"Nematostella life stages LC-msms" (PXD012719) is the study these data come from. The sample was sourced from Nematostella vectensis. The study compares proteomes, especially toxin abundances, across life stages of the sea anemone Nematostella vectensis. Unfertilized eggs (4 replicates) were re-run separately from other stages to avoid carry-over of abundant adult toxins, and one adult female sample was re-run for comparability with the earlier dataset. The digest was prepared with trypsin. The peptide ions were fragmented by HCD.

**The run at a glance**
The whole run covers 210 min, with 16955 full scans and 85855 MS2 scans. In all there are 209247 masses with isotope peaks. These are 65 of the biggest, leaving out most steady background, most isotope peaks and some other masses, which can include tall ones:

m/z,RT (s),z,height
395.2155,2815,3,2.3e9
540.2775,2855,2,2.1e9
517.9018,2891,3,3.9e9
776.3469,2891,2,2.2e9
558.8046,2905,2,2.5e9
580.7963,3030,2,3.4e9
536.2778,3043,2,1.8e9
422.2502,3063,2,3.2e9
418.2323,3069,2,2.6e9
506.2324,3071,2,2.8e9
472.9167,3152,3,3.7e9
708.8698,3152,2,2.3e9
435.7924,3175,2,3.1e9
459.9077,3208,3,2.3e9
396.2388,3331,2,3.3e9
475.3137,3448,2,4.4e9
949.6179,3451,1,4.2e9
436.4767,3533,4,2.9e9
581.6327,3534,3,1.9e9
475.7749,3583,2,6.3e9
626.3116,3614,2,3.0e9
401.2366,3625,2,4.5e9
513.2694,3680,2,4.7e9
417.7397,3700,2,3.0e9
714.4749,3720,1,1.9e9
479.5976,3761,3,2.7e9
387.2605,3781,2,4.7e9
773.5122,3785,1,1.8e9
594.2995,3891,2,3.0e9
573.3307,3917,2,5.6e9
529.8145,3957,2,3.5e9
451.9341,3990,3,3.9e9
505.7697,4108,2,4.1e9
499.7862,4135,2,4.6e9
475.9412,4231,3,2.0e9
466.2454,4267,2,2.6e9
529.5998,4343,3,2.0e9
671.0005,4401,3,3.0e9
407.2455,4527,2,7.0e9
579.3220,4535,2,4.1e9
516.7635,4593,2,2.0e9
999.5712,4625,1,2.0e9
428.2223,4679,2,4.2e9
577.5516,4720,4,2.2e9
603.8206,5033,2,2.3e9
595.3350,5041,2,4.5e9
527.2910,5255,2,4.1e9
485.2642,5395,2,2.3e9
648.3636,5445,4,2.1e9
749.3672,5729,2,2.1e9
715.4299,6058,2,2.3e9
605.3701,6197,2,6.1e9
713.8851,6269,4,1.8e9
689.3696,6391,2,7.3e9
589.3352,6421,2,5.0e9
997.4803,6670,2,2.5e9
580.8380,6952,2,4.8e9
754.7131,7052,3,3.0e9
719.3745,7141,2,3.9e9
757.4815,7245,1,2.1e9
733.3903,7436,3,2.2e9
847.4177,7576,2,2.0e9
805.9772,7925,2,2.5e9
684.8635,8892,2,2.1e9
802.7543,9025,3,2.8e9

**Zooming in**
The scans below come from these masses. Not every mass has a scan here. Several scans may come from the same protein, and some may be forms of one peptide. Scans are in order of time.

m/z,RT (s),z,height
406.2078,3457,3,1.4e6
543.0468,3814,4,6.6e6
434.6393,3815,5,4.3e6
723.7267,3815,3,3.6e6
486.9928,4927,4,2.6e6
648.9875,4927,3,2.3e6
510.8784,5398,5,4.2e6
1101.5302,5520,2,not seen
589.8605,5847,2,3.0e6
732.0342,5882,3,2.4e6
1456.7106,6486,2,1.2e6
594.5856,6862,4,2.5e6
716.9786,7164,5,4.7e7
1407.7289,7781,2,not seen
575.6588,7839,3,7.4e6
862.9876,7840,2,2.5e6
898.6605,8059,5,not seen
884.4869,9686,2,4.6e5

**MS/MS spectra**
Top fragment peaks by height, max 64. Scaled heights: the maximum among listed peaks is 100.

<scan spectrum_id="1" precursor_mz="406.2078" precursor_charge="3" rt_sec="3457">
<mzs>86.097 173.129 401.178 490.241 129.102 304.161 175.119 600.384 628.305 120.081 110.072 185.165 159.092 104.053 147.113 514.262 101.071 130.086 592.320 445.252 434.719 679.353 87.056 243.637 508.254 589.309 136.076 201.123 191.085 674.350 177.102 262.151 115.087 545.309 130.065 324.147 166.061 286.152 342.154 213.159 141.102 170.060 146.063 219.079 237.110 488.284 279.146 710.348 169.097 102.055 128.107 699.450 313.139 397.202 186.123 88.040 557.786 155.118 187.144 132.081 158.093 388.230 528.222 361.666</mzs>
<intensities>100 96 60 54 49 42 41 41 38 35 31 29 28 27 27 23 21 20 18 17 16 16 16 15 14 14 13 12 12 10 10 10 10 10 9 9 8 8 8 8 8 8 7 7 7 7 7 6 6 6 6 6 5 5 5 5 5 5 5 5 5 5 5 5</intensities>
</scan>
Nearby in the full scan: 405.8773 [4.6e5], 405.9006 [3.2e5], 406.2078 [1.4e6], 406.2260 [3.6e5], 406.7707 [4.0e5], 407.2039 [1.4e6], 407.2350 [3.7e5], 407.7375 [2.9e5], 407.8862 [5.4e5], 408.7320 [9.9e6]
Candidate: REDINVWER
Match confidence: secure
Source protein: Uncharacterized protein (NEMVEDRAFT_v1g235305, A7SDG1)
Peak assignments: 86.097 is imm L/I, 87.056 is imm N, 88.040 is imm D, 102.055 is imm E, 158.093 is y1-NH3, 159.092 is imm W, 175.119 is y1, 237.110 is y3-NH3++, 286.152 is b2, 304.161 is y2, 401.178 is b3, 490.241 is y3, 514.262 is b4, 589.309 is y4, 628.305 is b5, 710.348 is b6-NH3

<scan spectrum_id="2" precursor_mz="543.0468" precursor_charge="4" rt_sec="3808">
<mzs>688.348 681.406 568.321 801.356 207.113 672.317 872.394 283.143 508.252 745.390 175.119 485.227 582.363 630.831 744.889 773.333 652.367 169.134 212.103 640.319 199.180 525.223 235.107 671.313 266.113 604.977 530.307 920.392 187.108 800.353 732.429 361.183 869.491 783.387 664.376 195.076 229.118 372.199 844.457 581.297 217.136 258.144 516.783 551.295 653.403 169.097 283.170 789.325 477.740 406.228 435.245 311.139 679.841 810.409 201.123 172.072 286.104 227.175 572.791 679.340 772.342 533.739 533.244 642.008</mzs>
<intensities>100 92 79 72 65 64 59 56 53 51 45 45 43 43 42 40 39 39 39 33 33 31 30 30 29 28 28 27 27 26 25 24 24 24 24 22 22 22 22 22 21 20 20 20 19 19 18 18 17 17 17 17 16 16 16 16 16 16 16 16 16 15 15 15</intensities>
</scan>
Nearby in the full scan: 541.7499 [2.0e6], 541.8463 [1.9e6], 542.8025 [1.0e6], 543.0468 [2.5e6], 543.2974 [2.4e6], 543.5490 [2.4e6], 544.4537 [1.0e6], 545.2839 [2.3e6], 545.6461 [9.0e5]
Candidate: NTRPVLLDVEYHTDKLQK
Match confidence: secure
Source protein: Uncharacterized protein (NEMVEDRAFT_v1g235305, A7SDG1)
Peak assignments: 258.144 is y2-NH3, 372.199 is b3, 435.245 is y7++, 516.783 is y8++, 551.295 is b5-NH3, 568.321 is b5, 572.791 is y9-NH3++, 581.297 is y9++, 630.831 is y10++, 664.376 is b6-NH3, 679.340 is y11-H2O++, 679.841 is y11-NH3++, 681.406 is b6, 688.348 is y11++, 732.429 is y6, 744.889 is y12++, 745.390 is y12++ iso1, 869.491 is y7

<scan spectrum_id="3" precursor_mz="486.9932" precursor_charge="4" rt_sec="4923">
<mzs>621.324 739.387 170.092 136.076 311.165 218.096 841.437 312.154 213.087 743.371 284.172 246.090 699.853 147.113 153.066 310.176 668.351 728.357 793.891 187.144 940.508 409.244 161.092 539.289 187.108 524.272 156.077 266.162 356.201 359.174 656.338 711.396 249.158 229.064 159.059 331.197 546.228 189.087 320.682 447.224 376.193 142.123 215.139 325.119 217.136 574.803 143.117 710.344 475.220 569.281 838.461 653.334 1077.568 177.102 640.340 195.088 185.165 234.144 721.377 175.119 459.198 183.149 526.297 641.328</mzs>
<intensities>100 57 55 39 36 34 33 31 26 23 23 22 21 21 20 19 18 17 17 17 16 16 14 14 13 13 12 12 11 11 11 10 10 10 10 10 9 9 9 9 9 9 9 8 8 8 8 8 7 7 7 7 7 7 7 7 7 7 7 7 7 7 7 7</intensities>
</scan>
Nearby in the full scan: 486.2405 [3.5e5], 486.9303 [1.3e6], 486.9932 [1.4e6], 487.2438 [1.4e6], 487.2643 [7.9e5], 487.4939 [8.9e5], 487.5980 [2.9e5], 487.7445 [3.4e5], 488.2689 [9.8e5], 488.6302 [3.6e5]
Candidate: NMITSSYAHVLSDEIHK
Match confidence: secure
Source protein: Uncharacterized protein (NEMVEDRAFT_v1g235305, A7SDG1)
Peak assignments: 136.076 is imm Y, 147.113 is y1, 218.096 is a2, 229.064 is b2-NH3, 246.090 is b2, 266.162 is y2-H2O, 284.172 is y2, 359.174 is b3, 459.198 is int(SYAH), 526.297 is y4, 539.289 is y9++, 574.803 is y10++, 641.328 is y5, 656.338 is y11++, 699.853 is y12++, 728.357 is y6, 743.371 is y13++, 793.891 is y14++, 841.437 is y7, 940.508 is y8, 1077.568 is y9
Probably mixed in: GFGHIGVAVPDVYK, charge 3, m/z 486.93; its peaks: 310.176 is y2, 409.244 is y3, 524.272 is y4, 569.281 is b6, 621.324 is y5, 668.351 is b7, 739.387 is b8, 838.461 is b9

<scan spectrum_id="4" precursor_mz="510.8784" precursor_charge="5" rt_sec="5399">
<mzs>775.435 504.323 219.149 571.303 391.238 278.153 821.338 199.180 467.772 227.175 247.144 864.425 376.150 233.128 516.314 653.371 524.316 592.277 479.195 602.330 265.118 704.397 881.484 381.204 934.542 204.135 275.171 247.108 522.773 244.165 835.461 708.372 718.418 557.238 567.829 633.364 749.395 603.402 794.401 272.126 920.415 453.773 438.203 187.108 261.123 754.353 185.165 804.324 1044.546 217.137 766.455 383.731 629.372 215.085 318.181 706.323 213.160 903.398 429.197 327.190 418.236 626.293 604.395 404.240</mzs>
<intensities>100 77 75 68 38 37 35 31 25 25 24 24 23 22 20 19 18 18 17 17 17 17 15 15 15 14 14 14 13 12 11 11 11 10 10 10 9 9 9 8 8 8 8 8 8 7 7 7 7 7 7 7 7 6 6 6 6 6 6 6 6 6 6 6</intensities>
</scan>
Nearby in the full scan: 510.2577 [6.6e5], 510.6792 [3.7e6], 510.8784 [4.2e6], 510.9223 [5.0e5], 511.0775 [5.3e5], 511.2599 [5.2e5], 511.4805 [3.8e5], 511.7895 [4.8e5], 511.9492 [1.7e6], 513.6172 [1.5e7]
Candidate: LIKDHDIVISC[+57.0215]LPYDLHGAIAGK with an M+2 precursor
Match confidence: secure
Source protein: Uncharacterized protein (NEMVEDRAFT_v1g235305, A7SDG1)
Peak assignments: 187.108 is y2-NH3, 199.180 is a2, 204.135 is y2, 227.175 is b2, 275.171 is y3, 327.190 is y7++, 376.150 is int(PYD), 381.204 is y11+++, 383.731 is y8++, 418.236 is b7++, 467.772 is b8++, 516.314 is y6, 522.773 is y10++, 524.316 is b9++, 567.829 is b10++, 571.303 is y11++, 626.293 is int(PYDLH), 653.371 is y7, 766.455 is y8, 835.461 is b7, 881.484 is y9, 934.542 is b8, 1044.546 is y10

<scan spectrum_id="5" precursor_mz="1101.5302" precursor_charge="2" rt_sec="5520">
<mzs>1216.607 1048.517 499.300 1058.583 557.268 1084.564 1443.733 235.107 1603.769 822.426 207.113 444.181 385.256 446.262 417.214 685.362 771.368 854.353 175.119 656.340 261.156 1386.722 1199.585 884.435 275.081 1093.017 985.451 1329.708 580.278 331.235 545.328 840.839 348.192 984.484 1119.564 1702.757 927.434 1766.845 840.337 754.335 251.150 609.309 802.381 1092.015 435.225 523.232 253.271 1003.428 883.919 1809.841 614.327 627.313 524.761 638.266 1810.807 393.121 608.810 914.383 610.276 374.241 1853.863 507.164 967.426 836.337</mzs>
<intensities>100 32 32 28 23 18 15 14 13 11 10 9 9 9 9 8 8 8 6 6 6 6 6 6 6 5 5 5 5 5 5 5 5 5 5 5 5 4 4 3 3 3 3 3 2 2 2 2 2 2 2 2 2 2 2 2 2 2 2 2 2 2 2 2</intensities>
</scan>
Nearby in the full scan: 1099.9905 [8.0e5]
Candidate: SFLSYC[+57.0215]GGLPAPEHADNPLR with an M+1 precursor
Match confidence: secure
Source protein: Uncharacterized protein (NEMVEDRAFT_v1g235305, A7SDG1)
Peak assignments: 175.119 is y1, 207.113 is a2, 235.107 is b2, 275.081 is int(C[+57.0215]GG), 348.192 is b3, 385.256 is y3, 417.214 is b4-H2O, 435.225 is b4, 499.300 is y4, 580.278 is b5-H2O, 608.810 is y11++, 609.309 is y11++ iso1, 614.327 is y5, 656.340 is y12-H2O++, 685.362 is y6, 802.381 is y15++, 822.426 is y7, 854.353 is b8-H2O, 883.919 is y16++, 927.434 is y17++, 967.426 is b9-H2O, 985.451 is b9, 1048.517 is y9, 1092.015 is parent-H2O++, 1119.564 is y10, 1199.585 is y11-NH3, 1216.607 is y11, 1329.708 is y12, 1386.722 is y13, 1443.733 is y14, 1603.769 is y15, 1702.757 is b16, 1766.845 is y16, 1853.863 is y17

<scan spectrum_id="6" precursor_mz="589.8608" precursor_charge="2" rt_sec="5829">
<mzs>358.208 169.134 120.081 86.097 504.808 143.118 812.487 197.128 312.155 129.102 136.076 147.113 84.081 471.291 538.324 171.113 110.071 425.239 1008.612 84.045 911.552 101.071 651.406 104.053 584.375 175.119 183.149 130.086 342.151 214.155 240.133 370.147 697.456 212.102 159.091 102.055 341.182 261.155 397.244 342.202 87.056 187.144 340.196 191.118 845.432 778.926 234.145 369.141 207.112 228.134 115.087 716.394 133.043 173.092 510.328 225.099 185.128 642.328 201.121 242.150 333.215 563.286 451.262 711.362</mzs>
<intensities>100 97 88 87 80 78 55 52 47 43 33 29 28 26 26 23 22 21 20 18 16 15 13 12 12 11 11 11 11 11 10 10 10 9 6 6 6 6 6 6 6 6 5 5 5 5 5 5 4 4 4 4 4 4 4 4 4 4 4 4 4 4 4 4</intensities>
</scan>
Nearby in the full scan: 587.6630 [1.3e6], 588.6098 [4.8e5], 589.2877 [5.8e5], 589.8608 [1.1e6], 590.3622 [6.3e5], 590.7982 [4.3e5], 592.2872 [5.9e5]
Candidate: AVPVDLLLPNK
Match confidence: secure
Source protein: Uncharacterized protein (NEMVEDRAFT_v1g235305, A7SDG1)
Peak assignments: 84.081 is imm K-NH3, 86.097 is imm L/I, 87.056 is imm N, 129.102 is y1-H2O, 130.086 is y1-NH3, 143.118 is a2, 147.113 is y1, 169.134 is int(VP-CO), 171.113 is b2, 197.128 is int(VP), 212.102 is int(PN), 261.155 is y2, 312.155 is int(PVD), 340.196 is y3-H2O, 341.182 is y3-NH3, 342.202 is int(DLL), 358.208 is y3, 425.239 is int(PVDL), 471.291 is y4, 504.808 is y9++, 538.324 is int(PVDLL), 584.375 is y5, 651.406 is int(PVDLLL), 697.456 is y6, 812.487 is y7, 911.552 is y8, 1008.612 is y9

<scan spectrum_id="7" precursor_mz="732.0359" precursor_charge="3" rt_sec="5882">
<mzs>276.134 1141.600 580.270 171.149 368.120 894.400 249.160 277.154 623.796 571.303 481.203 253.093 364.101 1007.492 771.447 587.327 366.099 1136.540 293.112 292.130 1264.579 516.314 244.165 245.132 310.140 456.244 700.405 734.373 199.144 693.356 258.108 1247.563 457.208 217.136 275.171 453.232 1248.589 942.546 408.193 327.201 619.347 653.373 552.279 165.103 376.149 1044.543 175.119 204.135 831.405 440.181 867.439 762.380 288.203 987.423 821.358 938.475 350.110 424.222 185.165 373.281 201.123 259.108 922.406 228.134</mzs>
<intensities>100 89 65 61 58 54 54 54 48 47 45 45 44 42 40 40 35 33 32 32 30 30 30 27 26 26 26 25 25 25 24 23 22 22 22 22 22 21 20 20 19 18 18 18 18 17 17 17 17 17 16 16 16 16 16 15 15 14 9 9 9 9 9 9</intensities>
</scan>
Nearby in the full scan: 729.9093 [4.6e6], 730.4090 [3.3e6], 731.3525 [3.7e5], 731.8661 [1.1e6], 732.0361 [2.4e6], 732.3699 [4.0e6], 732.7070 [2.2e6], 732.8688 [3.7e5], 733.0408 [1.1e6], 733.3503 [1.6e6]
Candidate: DHDIVISC[+57.0215]LPYDLHGAIAGK
Match confidence: secure
Source protein: Uncharacterized protein (NEMVEDRAFT_v1g235305, A7SDG1)
Peak assignments: 204.135 is y2, 253.093 is b2, 275.171 is y3, 350.110 is b3-H2O, 368.120 is b3, 376.149 is int(PYD), 481.203 is b4, 516.314 is y6, 552.279 is a5, 571.303 is y11++, 580.270 is b5, 653.373 is y7, 693.356 is b6, 762.380 is b7-H2O, 922.406 is b8-H2O, 1044.543 is y10, 1141.600 is y11

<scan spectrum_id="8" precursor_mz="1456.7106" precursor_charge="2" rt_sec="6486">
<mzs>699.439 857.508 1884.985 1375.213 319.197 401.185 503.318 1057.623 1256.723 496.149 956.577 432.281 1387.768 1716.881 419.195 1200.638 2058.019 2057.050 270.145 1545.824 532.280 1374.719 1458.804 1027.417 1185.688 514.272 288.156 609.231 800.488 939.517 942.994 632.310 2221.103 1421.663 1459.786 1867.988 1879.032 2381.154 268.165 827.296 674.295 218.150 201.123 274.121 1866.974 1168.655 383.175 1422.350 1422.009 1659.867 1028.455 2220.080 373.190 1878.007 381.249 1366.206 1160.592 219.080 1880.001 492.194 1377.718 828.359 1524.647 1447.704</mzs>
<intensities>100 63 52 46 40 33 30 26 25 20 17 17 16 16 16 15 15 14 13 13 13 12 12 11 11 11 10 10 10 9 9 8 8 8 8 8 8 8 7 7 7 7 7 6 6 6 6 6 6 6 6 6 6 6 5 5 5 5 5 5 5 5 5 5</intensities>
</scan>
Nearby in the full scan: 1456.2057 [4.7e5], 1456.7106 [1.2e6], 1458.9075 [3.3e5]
Candidate: SISMIC[+57.0215]YGDPAGNSAMAQTVGTPVAITAK with an M+1 precursor
Match confidence: secure
Source protein: Uncharacterized protein (NEMVEDRAFT_v1g235305, A7SDG1)
Peak assignments: 201.123 is b2, 218.150 is y2, 219.080 is int(SM), 268.165 is int(PVA), 270.145 is b3-H2O, 274.121 is int(IC[+57.0215]), 288.156 is b3, 319.197 is y3, 381.249 is int(PVAI), 401.185 is b4-H2O, 419.195 is b4, 432.281 is y4, 492.194 is int(SMIC[+57.0215]), 496.149 is int(C[+57.0215]YGD), 503.318 is y5, 514.272 is b5-H2O, 532.280 is b5, 674.295 is b6-H2O, 699.439 is y7, 800.488 is y8, 857.508 is y9, 942.994 is y20++, 956.577 is y10, 1027.417 is b9, 1057.623 is y11, 1168.655 is y12-NH3, 1185.688 is y12, 1256.723 is y13, 1387.768 is y14, 1447.704 is parent-NH3++, 1458.804 is y15, 1524.647 is b15, 1545.824 is y16, 1659.867 is y17, 1716.881 is y18, 1866.974 is y20-H2O, 1867.988 is y20-H2O iso1, 1884.985 is y20, 2057.050 is y22, 2220.080 is y23

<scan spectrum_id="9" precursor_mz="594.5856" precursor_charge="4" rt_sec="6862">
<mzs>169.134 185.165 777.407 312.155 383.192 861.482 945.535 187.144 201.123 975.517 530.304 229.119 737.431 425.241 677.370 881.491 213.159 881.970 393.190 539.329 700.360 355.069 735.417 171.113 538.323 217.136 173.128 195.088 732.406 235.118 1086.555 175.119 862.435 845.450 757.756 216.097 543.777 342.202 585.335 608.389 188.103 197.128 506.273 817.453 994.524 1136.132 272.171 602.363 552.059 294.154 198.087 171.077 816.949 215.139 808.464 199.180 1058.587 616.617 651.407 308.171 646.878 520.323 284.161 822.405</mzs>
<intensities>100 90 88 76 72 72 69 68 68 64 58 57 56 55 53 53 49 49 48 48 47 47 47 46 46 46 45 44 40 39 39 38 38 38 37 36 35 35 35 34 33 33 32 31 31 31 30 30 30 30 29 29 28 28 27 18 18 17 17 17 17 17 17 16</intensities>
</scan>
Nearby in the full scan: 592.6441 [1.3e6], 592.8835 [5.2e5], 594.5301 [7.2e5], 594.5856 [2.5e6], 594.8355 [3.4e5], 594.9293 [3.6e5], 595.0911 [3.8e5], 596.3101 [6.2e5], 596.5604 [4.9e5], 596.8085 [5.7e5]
Candidate: AVPVDLLLPNKTYAFFSHTIK with an M+1 precursor
Match confidence: uncertain
Source protein: Uncharacterized protein (NEMVEDRAFT_v1g235305, A7SDG1), if the peptide is right
Peak assignments: 171.113 is b2, 585.335 is y5, 732.406 is y6, 777.407 is y13++, 881.491 is y15-H2O++

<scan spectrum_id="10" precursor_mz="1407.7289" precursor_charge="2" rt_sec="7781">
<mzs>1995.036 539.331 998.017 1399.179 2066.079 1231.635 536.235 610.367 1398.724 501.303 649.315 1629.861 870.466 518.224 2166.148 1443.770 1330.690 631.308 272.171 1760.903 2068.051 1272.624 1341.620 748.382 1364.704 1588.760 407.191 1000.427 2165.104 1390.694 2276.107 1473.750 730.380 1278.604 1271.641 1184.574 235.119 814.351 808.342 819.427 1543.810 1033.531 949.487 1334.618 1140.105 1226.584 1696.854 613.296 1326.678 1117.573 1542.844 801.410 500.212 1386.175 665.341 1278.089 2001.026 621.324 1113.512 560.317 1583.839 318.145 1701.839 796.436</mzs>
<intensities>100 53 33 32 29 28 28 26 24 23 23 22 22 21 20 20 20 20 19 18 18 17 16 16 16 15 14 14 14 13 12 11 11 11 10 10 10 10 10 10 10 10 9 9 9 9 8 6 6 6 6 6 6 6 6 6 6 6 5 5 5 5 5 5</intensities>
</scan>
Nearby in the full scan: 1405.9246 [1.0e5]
Candidate: STFAEIVAPHMSVLVNGTYWAPGLPR with an M+1 precursor
Match confidence: secure
Source protein: Uncharacterized protein (NEMVEDRAFT_v1g235305, A7SDG1)
Peak assignments: 235.119 is int(PH), 272.171 is y2, 318.145 is b3-H2O, 407.191 is b4, 518.224 is b5-H2O, 536.235 is b5, 539.331 is y5, 610.367 is y6, 621.324 is a6, 631.308 is b6-H2O, 649.315 is b6, 665.341 is int(PHMSVL), 730.380 is b7-H2O, 748.382 is b7, 796.436 is y7, 801.410 is b8-H2O, 819.427 is b8, 949.487 is y17++, 998.017 is y18++, 1033.531 is y19++, 1117.573 is y10, 1184.574 is b11, 1231.635 is y11, 1271.641 is b24++, 1330.690 is y12, 1398.724 is parent-NH3++, 1443.770 is y13, 1542.844 is y14, 1629.861 is y15, 1696.854 is b16, 1760.903 is y16, 1995.036 is y18, 2066.079 is y19, 2165.104 is y20

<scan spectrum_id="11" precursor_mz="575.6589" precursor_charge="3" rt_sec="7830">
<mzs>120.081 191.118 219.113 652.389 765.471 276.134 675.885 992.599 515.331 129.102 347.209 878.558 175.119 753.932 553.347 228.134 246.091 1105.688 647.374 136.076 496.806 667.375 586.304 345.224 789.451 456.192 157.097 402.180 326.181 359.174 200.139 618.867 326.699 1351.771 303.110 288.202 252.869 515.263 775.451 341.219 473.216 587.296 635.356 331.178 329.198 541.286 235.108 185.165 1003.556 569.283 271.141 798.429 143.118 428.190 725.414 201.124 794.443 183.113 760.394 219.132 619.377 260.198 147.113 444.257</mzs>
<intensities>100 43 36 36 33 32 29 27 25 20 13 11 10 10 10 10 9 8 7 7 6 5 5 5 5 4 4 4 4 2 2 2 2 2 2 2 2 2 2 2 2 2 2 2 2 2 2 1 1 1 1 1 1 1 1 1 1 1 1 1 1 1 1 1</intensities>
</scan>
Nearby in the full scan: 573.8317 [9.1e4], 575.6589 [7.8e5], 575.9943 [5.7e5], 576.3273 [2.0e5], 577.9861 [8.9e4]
Candidate: FAGVGGMINILHGLGLR
Match confidence: secure
Source protein: Uncharacterized protein (NEMVEDRAFT_v1g235305, A7SDG1)
Peak assignments: 120.081 is imm F, 129.102 is int(GV-CO), 157.097 is int(GV), 175.119 is y1, 191.118 is a2, 200.139 is int(IN-CO), 219.113 is b2, 228.134 is int(IN), 246.091 is int(GGM), 271.141 is int(GVGG), 276.134 is b3, 288.202 is y2, 326.699 is y6++, 341.219 is int(INI), 345.224 is y3, 359.174 is int(MIN), 496.806 is y9++, 515.331 is y5, 553.347 is y10++, 618.867 is y11++, 635.356 is y6-NH3, 647.374 is y12++, 652.389 is y6, 667.375 is y13-NH3++, 675.885 is y13++, 725.414 is y14++, 753.932 is y15++, 765.471 is y7, 789.451 is y16++, 878.558 is y8, 992.599 is y9, 1105.688 is y10

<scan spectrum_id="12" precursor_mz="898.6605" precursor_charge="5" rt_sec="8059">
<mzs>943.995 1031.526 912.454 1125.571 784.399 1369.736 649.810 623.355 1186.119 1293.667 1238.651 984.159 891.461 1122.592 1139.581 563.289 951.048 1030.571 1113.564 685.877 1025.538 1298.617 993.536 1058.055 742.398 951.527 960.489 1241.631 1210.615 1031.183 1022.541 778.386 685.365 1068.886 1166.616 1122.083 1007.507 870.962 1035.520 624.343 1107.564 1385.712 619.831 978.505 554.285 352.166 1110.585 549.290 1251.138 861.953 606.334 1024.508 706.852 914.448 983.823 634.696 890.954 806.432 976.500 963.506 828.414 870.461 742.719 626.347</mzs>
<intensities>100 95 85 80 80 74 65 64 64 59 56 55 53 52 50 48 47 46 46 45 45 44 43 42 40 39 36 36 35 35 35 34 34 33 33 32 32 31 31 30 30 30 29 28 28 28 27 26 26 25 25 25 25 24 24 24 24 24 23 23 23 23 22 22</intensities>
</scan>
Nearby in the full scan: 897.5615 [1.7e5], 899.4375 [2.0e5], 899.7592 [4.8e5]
Candidate: LPEHFGPLSFIFTGSGNVSQGAQEVFQELPHLYVHPHELK with an M+3 precursor
Match confidence: probable
Source protein: Uncharacterized protein (NEMVEDRAFT_v1g235305, A7SDG1)
Peak assignments: 554.285 is b10-H2O++, 563.289 is b10++, 606.334 is y5-NH3, 619.831 is b11++, 623.355 is y5, 685.365 is y11++, 742.398 is y6-H2O, 778.386 is b7, 806.432 is y13++, 861.953 is y14-NH3++, 870.461 is y14++, 870.962 is y14++ iso1, 891.461 is b8, 943.995 is y15++, 960.489 is b9-H2O, 978.505 is b9, 993.536 is y16++, 1022.541 is y8, 1058.055 is y17++, 1107.564 is b10-H2O, 1113.564 is b22-H2O++, 1122.083 is y18++, 1122.592 is y18++ iso1, 1125.571 is b10, 1186.119 is y20++, 1238.651 is b11, 1241.631 is y21-NH3++, 1293.667 is y22++, 1369.736 is y11, 1385.712 is b12

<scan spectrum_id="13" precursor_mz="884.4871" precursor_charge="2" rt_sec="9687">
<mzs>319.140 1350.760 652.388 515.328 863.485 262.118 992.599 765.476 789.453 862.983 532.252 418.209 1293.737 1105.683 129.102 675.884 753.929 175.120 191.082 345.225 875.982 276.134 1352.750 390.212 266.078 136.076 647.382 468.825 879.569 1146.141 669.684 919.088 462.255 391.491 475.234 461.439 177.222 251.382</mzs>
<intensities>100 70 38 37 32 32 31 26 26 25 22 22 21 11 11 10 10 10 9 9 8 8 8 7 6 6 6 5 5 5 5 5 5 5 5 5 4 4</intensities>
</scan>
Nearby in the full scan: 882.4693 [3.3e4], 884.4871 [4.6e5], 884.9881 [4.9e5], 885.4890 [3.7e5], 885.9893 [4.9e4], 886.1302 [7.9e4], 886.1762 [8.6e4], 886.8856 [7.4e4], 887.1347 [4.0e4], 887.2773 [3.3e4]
Against scan 11, this peptide measures about 43.00 Da heavier. The peaks in common include that scan's y6, y7, y9, y10, y12++, y13++, y15++ and y16++. Shifted by that mass: scan 11's b2 to 262.118, b3 to 319.140.
Candidate: [+43.0058]-FAGVGGMINILHGLGLR
Match confidence: probable
Source protein: Uncharacterized protein (NEMVEDRAFT_v1g235305, A7SDG1)
Peak assignments: 175.120 is y1, 191.082 is b1, 262.118 is b2, 319.140 is b3, 345.225 is y3, 390.212 is a4, 418.209 is b4, 475.234 is b5, 515.328 is y5, 532.252 is b6, 647.382 is y12++, 652.388 is y6, 675.884 is y13++, 753.929 is y15++, 765.476 is y7, 789.453 is y16++, 875.982 is parent-NH3++, 992.599 is y9, 1105.683 is y10, 1293.737 is y12, 1350.760 is y13

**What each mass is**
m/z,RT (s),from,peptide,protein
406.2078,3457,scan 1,REDINVWER,Uncharacterized protein (A7SDG1)
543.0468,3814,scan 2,NTRPVLLDVEYHTDKLQK,Uncharacterized protein (A7SDG1)
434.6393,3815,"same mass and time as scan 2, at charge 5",NTRPVLLDVEYHTDKLQK,Uncharacterized protein (A7SDG1)
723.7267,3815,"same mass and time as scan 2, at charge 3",NTRPVLLDVEYHTDKLQK,Uncharacterized protein (A7SDG1)
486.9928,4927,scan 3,NMITSSYAHVLSDEIHK,Uncharacterized protein (A7SDG1)
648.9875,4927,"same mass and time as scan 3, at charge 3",NMITSSYAHVLSDEIHK,Uncharacterized protein (A7SDG1)
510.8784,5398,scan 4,LIKDHDIVISC[+57.0215]LPYDLHGAIAGK with an M+2 precursor,Uncharacterized protein (A7SDG1)
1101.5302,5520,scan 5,SFLSYC[+57.0215]GGLPAPEHADNPLR with an M+1 precursor,Uncharacterized protein (A7SDG1)
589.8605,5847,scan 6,AVPVDLLLPNK,Uncharacterized protein (A7SDG1)
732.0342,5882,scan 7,DHDIVISC[+57.0215]LPYDLHGAIAGK,Uncharacterized protein (A7SDG1)
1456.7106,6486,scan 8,SISMIC[+57.0215]YGDPAGNSAMAQTVGTPVAITAK with an M+1 precursor,Uncharacterized protein (A7SDG1)
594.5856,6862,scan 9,AVPVDLLLPNKTYAFFSHTIK with an M+1 precursor (uncertain),"Uncharacterized protein (A7SDG1), if the peptide is right"
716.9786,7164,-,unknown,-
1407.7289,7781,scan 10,STFAEIVAPHMSVLVNGTYWAPGLPR with an M+1 precursor,Uncharacterized protein (A7SDG1)
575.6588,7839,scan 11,FAGVGGMINILHGLGLR,Uncharacterized protein (A7SDG1)
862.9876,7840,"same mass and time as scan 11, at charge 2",FAGVGGMINILHGLGLR,Uncharacterized protein (A7SDG1)
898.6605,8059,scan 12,LPEHFGPLSFIFTGSGNVSQGAQEVFQELPHLYVHPHELK with an M+3 precursor,Uncharacterized protein (A7SDG1)
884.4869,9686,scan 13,[+43.0058]-FAGVGGMINILHGLGLR,Uncharacterized protein (A7SDG1)

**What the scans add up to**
- Scans 1, 2, 3, 4, 5, 6, 7, 8, 10, 11, 12 and 13: 11 peptides of Uncharacterized protein (NEMVEDRAFT_v1g235305, A7SDG1). These scans cover residues 5-13, 69-79, 128-144, 185-224, 268-293, 507-547, 554-570, 610-629 and 790-818 of its 860 residues. Scan 9 may belong here too.